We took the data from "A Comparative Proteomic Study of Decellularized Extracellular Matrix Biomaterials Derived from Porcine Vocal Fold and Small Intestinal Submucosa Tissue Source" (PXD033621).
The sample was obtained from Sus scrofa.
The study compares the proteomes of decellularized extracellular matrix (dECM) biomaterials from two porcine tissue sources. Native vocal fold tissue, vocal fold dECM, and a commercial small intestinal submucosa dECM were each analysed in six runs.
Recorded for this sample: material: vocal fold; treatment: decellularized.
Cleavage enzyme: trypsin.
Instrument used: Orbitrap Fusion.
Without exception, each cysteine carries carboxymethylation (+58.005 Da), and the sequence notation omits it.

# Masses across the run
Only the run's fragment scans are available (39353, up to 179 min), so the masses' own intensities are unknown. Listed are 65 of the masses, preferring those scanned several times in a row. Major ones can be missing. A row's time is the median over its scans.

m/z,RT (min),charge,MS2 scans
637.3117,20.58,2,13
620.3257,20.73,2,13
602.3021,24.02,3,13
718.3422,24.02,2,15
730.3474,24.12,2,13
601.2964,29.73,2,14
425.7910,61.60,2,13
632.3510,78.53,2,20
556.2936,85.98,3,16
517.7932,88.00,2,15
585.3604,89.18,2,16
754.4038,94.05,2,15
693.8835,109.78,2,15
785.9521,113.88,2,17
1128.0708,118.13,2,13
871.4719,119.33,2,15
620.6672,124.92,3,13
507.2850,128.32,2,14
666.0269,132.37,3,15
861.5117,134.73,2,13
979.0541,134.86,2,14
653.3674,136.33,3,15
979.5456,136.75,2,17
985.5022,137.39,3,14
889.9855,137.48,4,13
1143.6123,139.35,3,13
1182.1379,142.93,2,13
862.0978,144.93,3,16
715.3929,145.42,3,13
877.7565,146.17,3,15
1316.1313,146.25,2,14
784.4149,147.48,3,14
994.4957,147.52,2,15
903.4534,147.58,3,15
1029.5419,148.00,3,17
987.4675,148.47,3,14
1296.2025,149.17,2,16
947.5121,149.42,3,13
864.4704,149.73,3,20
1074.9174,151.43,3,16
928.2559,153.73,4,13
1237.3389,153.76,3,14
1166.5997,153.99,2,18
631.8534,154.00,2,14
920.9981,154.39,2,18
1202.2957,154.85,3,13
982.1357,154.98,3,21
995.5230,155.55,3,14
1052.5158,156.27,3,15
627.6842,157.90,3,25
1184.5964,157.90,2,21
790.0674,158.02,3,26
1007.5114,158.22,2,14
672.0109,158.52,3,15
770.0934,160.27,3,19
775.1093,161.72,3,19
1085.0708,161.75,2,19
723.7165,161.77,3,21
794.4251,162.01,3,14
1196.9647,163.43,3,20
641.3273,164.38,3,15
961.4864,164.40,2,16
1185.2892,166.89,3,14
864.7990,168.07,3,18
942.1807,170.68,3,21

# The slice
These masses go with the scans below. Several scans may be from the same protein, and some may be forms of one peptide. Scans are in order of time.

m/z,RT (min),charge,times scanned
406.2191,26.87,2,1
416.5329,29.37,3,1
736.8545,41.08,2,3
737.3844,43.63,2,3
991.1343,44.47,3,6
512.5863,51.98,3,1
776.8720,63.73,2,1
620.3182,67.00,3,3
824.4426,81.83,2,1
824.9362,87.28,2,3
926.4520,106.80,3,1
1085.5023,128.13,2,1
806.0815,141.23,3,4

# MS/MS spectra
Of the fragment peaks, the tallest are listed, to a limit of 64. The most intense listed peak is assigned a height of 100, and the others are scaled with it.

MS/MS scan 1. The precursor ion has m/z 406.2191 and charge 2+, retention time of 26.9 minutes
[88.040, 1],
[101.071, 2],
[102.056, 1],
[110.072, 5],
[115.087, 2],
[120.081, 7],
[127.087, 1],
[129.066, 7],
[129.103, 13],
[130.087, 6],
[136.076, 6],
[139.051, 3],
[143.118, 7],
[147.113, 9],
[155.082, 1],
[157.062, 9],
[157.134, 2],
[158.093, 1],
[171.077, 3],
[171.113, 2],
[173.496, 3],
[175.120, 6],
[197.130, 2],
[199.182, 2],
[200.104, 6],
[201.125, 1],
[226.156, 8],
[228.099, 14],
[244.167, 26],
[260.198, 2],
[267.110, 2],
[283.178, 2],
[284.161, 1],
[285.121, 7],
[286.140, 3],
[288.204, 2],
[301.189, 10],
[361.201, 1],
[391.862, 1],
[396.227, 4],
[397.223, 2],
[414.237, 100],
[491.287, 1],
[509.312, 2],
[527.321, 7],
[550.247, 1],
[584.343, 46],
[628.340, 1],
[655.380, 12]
Ion assignments:
147.11	y1
244.17	y2
301.19	y3
129.10	y1-H2O
130.09	y1-NH3
226.16	y2-H2O
283.18	y3-H2O
284.16	y3-NH3
101.07	a1
88.04	imm D
Call: QDPGLGPK, probability 40%

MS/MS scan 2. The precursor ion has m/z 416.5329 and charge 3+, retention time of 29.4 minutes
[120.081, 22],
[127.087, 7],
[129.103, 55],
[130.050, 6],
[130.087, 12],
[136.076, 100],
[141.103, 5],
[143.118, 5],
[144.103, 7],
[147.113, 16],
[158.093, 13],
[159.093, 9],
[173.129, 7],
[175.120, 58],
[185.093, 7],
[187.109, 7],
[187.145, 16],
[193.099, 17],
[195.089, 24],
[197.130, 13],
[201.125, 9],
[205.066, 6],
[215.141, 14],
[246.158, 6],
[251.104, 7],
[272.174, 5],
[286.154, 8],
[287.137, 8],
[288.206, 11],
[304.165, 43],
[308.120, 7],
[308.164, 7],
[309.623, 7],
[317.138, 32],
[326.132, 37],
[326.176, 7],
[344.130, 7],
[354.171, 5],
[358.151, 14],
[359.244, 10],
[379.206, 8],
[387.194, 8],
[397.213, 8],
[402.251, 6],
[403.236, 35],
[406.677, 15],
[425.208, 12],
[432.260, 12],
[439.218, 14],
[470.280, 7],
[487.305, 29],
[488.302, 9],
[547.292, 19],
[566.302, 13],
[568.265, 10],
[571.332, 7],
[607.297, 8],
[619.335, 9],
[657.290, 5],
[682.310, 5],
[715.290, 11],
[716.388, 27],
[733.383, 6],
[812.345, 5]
Ion assignments:
175.12	y1
304.17	y2
403.24	y3
566.30	y4
308.16	y7^3+
195.09	b2
326.13	b3
439.22	b4
568.27	b5
682.31	b6
158.09	y1-NH3
286.15	y2-H2O
287.14	y2-NH3
308.12	b3-H2O
136.08	imm Y
Call: GHMLENYVER, probability 99%

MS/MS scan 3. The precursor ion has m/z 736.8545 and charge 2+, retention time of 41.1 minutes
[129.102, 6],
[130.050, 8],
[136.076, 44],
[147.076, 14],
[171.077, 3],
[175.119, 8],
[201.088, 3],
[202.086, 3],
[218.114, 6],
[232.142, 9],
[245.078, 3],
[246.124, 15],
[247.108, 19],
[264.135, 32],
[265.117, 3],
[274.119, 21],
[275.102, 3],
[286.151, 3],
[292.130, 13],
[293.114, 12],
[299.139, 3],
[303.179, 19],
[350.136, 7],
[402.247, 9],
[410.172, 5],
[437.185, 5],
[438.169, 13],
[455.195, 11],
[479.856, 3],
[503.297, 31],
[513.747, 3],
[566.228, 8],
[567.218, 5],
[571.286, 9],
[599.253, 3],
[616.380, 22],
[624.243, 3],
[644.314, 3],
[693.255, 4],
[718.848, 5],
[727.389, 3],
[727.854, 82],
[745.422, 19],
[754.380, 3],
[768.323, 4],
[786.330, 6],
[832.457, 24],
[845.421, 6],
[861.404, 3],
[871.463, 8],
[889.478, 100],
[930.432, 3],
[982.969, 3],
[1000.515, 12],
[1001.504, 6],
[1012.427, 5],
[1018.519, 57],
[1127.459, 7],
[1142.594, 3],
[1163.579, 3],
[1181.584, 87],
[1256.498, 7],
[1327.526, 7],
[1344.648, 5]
Ion assignments:
175.12	y1
232.14	y2
303.18	y3
402.25	y4
503.30	y5
616.38	y6
745.42	y7
832.46	y8
889.48	y9
1018.52	y10
1181.58	y11
1344.65	y12
292.13	b2
455.20	b3
286.15	y3-NH3
871.46	y9-H2O
1000.52	y10-H2O
1163.58	y11-H2O
274.12	b2-H2O
275.10	b2-NH3
437.19	b3-H2O
438.17	b3-NH3
566.23	b4-H2O
264.14	a2
727.85	prec-H2O^2+
265.12	int(YE-CO)
293.11	int(YE)
350.14	int(YEG)
136.08	imm Y
Call: QYYEGSEITVAGR, probability 99%

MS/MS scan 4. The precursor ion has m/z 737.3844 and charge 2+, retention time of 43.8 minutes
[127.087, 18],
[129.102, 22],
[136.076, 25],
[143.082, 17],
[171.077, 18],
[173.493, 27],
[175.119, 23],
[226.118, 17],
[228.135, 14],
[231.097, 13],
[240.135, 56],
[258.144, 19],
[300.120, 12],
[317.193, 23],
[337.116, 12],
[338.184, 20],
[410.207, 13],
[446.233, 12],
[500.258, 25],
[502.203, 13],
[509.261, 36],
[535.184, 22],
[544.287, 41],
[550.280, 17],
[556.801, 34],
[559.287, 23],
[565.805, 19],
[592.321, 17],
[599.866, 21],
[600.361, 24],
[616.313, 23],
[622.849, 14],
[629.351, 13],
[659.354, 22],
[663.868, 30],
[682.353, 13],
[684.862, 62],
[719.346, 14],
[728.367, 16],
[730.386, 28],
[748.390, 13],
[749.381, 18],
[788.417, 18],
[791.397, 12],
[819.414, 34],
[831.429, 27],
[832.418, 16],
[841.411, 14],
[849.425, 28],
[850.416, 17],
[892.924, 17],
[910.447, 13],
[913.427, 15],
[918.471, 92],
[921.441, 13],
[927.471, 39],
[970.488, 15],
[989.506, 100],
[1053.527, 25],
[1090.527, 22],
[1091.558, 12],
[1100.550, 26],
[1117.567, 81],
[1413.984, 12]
Ion assignments:
175.12	y1
317.19	y3
659.35	y6
730.39	y7
831.43	y8
918.47	y9
989.51	y10
1117.57	y11
559.29	y11^2+
258.14	b3
1100.55	y11-NH3
550.28	y11-H2O^2+
240.14	b3-H2O
Call: GSLVQASTANLDAAR, probability 99%

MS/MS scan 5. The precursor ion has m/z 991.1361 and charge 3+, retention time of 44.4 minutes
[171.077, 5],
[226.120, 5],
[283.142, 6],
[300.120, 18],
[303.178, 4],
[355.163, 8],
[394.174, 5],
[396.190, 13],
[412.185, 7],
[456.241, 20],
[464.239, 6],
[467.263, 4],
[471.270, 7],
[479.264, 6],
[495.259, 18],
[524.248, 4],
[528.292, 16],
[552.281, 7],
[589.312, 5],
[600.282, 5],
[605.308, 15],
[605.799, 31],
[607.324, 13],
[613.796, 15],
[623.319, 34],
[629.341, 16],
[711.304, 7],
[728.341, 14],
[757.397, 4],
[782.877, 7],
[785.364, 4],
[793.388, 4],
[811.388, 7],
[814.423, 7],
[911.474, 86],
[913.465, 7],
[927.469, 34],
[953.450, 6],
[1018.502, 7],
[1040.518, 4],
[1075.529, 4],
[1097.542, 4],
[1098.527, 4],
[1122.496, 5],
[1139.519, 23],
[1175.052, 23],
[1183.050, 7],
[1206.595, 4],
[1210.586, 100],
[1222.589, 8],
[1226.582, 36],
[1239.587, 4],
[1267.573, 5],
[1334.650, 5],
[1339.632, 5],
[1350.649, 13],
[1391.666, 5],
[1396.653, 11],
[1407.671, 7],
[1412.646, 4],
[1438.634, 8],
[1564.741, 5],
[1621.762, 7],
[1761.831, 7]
Ion assignments: no assignments
Call: no confident match

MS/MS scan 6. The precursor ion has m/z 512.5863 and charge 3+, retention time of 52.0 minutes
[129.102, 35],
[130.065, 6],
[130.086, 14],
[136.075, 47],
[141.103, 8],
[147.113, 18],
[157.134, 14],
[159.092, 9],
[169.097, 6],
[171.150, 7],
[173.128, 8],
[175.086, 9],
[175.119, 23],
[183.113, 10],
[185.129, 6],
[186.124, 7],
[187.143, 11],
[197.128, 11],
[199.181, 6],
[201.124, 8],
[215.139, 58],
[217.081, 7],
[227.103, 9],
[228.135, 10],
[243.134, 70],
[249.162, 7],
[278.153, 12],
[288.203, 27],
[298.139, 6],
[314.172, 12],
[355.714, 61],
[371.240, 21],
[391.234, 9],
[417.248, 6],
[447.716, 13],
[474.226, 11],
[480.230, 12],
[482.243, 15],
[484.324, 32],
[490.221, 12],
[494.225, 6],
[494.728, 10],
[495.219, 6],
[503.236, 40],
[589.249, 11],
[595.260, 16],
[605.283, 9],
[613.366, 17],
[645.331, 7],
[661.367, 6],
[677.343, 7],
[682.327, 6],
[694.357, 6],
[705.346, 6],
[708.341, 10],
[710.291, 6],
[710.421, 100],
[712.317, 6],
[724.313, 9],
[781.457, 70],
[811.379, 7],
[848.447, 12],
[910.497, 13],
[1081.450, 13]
Ion assignments: no assignments
Call: no peptide assigned

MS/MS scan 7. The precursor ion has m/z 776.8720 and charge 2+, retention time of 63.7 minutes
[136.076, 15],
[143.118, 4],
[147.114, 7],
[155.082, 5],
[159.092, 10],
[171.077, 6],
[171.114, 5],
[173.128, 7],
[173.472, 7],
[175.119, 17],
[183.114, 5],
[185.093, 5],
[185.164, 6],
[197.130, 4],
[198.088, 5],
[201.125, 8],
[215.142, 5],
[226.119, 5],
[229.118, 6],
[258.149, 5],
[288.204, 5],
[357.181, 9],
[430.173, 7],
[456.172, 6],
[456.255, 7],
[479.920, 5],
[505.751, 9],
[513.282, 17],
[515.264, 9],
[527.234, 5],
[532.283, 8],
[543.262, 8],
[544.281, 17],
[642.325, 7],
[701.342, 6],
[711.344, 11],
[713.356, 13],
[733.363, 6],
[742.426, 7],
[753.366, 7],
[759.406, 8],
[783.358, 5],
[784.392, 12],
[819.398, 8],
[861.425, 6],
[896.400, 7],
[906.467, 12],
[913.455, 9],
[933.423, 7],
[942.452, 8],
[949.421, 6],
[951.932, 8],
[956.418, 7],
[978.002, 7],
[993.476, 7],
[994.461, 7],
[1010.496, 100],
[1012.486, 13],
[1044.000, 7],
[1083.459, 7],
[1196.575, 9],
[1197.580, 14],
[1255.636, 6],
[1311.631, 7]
Ion assignments:
175.12	y1
456.26	y4
513.28	y5
642.33	y6
713.36	y7
784.39	y8
913.46	y9
1010.50	y10
505.75	y10^2+
1196.58	y11
357.18	b4
543.26	b5
896.40	y9-NH3
993.48	y10-NH3
515.26	a5
143.12	int(GL-CO)
155.08	int(GP)
171.11	int(GL)
185.09	int(PS)
201.13	int(LD-CO)
229.12	int(LD)
159.09	imm W
1197.58	y11 13C
Call: AGLDWPEAAEGPPSR, probability 99%

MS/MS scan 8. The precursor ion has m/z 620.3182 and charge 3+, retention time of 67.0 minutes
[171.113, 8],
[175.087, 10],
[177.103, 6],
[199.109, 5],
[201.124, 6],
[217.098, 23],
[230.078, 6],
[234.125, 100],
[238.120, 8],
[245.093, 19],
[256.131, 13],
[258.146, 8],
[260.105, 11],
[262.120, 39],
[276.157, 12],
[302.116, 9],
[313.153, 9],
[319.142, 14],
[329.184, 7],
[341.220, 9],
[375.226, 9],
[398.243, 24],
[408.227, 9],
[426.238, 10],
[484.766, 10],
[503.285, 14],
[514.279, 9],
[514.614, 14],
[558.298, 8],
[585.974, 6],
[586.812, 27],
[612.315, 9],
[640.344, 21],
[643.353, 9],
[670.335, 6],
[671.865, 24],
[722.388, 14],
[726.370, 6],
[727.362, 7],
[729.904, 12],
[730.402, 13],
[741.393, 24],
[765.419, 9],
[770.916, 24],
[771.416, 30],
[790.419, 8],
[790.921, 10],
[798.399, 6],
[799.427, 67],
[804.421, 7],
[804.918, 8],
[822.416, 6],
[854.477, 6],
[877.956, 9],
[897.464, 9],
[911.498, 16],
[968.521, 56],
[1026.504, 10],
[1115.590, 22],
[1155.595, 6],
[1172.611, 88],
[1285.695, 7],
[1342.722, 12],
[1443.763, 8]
Ion assignments:
276.16	y2
375.23	y3
503.29	y4
640.34	y5
741.39	y6
854.48	y7
911.50	y8
968.52	y9
484.77	y9^2+
1115.59	y10
558.30	y10^2+
1172.61	y11
586.81	y11^2+
1285.70	y12
643.35	y12^2+
1342.72	y13
671.87	y13^2+
1443.76	y14
722.39	y14^2+
770.92	y15^2+
514.28	y15^3+
799.43	y16^2+
262.12	b2
319.14	b3
258.15	y2-H2O
1155.60	y11-NH3
790.42	y16-H2O^2+
245.09	b2-NH3
302.12	b3-NH3
670.34	b14-NH3^2+
234.13	a2
171.11	int(GI)
199.11	int(PT)
238.12	int(GPT-H2O)
256.13	int(GPT)
313.15	int(GPTG)
329.18	int(TGIG)
426.24	int(PTGIG)
514.61	y15^3+ 13C
771.42	y15^2+ 13C
790.92	y16-H2O^2+ 13C
Call: NFGPTGIGFGGLTHQVEK, probability 99%

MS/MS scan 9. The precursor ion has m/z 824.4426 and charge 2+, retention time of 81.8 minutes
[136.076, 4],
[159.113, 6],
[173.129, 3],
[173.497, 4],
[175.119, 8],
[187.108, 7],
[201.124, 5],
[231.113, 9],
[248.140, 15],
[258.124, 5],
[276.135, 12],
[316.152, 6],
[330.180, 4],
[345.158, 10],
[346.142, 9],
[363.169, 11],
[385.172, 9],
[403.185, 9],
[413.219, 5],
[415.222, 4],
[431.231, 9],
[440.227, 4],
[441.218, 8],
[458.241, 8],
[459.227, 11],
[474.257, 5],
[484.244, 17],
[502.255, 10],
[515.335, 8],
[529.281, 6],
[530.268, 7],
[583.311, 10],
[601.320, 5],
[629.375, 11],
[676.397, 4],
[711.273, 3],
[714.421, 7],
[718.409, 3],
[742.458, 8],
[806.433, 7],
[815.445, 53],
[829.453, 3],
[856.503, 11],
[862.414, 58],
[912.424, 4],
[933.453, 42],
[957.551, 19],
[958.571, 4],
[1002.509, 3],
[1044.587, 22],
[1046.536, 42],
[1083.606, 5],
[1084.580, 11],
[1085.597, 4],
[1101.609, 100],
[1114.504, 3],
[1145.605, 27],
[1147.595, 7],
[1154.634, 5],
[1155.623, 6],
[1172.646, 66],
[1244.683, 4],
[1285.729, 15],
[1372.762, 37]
Ion assignments:
175.12	y1
515.34	y5
629.38	y6
742.46	y7
856.50	y8
957.55	y9
1044.59	y10
1101.61	y11
1172.65	y12
1285.73	y13
1372.76	y14
276.14	b2
363.17	b3
1083.61	y11-H2O
1084.58	y11-NH3
1154.63	y12-H2O
1155.62	y12-NH3
258.12	b2-H2O
345.16	b3-H2O
346.14	b3-NH3
458.24	b4-H2O
459.23	b4-NH3
529.28	b5-H2O
530.27	b5-NH3
248.14	a2
815.45	prec-H2O^2+
173.13	int(SL-CO)
201.12	int(SL)
Call: QFSLAGSTNLNGGLLR, probability 99%

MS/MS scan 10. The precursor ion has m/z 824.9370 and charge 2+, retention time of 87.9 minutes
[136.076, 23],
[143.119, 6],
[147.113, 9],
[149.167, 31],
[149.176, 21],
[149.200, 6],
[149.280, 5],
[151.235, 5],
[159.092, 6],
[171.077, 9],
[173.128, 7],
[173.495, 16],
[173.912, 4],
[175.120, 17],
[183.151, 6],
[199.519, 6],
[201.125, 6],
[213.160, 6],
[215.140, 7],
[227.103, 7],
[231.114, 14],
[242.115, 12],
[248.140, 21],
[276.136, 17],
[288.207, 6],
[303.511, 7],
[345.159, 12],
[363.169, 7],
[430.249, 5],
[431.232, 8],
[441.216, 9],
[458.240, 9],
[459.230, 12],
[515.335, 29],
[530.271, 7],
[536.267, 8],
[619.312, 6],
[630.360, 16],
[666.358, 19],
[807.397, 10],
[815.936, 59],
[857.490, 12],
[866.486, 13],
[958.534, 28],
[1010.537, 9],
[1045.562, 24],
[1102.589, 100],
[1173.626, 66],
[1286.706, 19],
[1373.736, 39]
Against scan 9, this peptide measures about 0.99 Da heavier. Recurring here: scan 9's b2, b3, y1 and y5. Shifted by that mass: scan 9's y6 to 630.36, y8 to 857.49, y9 to 958.53, y10 to 1045.56, y11 to 1102.59.
Ion assignments:
175.12	y1
288.21	y2
515.34	y5
630.36	y6
857.49	y8
958.53	y9
1045.56	y10
1102.59	y11
1173.63	y12
1286.71	y13
1373.74	y14
276.14	b2
363.17	b3
345.16	b3-H2O
458.24	b4-H2O
459.23	b4-NH3
530.27	b5-NH3
248.14	a2
815.94	prec-H2O^2+
173.13	int(SL-CO)
201.13	int(SL)
Call: QFSLAGSTNLN(deam)GGLLR, probability 99%

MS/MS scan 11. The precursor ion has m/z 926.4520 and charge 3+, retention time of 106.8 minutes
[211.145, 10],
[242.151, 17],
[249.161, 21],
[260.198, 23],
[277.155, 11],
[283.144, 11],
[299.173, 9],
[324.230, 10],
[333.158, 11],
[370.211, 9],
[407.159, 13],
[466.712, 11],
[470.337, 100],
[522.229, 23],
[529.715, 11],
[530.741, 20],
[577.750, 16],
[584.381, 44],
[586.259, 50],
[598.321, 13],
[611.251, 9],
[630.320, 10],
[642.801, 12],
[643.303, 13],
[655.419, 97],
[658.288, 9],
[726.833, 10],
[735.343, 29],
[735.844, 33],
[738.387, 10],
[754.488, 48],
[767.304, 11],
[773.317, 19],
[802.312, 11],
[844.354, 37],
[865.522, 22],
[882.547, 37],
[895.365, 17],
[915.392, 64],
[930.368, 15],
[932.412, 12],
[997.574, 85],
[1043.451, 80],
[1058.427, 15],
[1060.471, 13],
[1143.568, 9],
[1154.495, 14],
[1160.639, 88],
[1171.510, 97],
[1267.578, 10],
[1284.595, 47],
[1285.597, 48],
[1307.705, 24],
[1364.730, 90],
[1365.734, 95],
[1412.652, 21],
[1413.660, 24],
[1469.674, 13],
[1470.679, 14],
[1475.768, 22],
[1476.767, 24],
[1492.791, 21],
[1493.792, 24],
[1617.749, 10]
Ion assignments:
260.20	y2
470.34	y4
584.38	y5
655.42	y6
754.49	y7
882.55	y8
997.57	y9
1160.64	y10
1307.71	y11
1364.73	y12
1492.79	y13
277.16	b2
658.29	b5
773.32	b6
844.35	b7
915.39	b8
1043.45	b9
522.23	b9^2+
1171.51	b10
586.26	b10^2+
1284.60	b11
642.80	b11^2+
1412.65	b12
1469.67	b13
735.34	b13^2+
865.52	y8-NH3
1475.77	y13-NH3
738.39	y13-NH3^2+
577.75	b10-NH3^2+
1267.58	b11-NH3
726.83	b13-NH3^2+
249.16	a2
211.15	int(PL)
242.15	int(QL)
283.14	int(ANP)
299.17	int(LQG)
324.23	int(PLL)
333.16	int(QGF)
370.21	int(QQL)
407.16	int(YDQ)
643.30	b11^2+ 13C
735.84	b13^2+ 13C
1285.60	b11 13C
1365.73	y12 13C
1413.66	b12 13C
1470.68	b13 13C
1476.77	y13-NH3 13C
1493.79	y13 13C
Call: IYEDHDAAQQLQGFYDQVANPLLK as its M+1 isotope, probability 85%

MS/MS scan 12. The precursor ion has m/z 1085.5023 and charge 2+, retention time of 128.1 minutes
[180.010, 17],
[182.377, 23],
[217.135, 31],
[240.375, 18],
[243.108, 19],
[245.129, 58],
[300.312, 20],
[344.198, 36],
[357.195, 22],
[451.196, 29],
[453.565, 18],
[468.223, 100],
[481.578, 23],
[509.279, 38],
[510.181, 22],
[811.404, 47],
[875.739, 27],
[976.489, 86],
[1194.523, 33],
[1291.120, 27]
Ion assignments:
976.49	b8
1194.52	b10
Call: NTENFLKECGEKLSQEDK, probability 60%

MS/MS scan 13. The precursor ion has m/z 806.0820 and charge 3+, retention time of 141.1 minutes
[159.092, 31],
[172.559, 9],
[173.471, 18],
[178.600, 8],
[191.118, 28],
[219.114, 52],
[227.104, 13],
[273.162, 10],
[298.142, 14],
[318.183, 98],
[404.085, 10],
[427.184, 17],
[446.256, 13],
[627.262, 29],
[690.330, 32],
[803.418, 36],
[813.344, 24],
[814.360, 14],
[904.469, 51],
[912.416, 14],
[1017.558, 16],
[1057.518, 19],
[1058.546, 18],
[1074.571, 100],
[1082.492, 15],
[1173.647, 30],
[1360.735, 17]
Ion assignments:
446.26	y4
690.33	y6
803.42	y7
904.47	y8
1017.56	y9
1074.57	y10
1173.65	y11
219.11	b2
318.18	b3
1057.52	b10
191.12	a2
227.10	int(PE)
298.14	int(PEA)
427.18	int(PEAE)
627.26	int(PEAEAE)
159.09	imm W
Call: AFVIPEAEAEWVGLTLDEAVEK, probability 90%

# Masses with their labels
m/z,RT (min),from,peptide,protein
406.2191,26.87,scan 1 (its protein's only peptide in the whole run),QDPGLGPK (only a guess),"Ig-like domain-containing protein (A0A8D1RUP4), if the peptide is right (rests on one peptide)"
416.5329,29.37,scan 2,GHMLENYVER,ITIH1
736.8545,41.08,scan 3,QYYEGSEITVAGR,ITIH1
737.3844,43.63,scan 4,GSLVQASTANLDAAR,ITIH1
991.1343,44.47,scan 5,unknown,-
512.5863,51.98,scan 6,unknown,-
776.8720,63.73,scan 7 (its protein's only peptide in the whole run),AGLDWPEAAEGPPSR,PKP3 (rests on one peptide)
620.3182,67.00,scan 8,NFGPTGIGFGGLTHQVEK,CSRP3
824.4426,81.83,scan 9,QFSLAGSTNLNGGLLR,ITIH1
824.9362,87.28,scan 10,QFSLAGSTNLN(deam)GGLLR,ITIH1
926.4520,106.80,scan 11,IYEDHDAAQQLQGFYDQVANPLLK as its M+1 isotope,a variant or close relative of ITIH1
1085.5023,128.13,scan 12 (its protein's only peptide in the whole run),NTENFLKECGEKLSQEDK (uncertain),"DST, if the peptide is right (rests on one peptide)"
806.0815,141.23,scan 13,AFVIPEAEAEWVGLTLDEAVEK,Large ribosomal subunit protein bL28m (A0A480V5G3)

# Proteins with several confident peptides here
- Scans 2, 3, 4, 9, 10 and 11: 5 peptides of Inter-alpha-trypsin inhibitor heavy chain H1 (ITIH1, Q29052) or of its close relatives.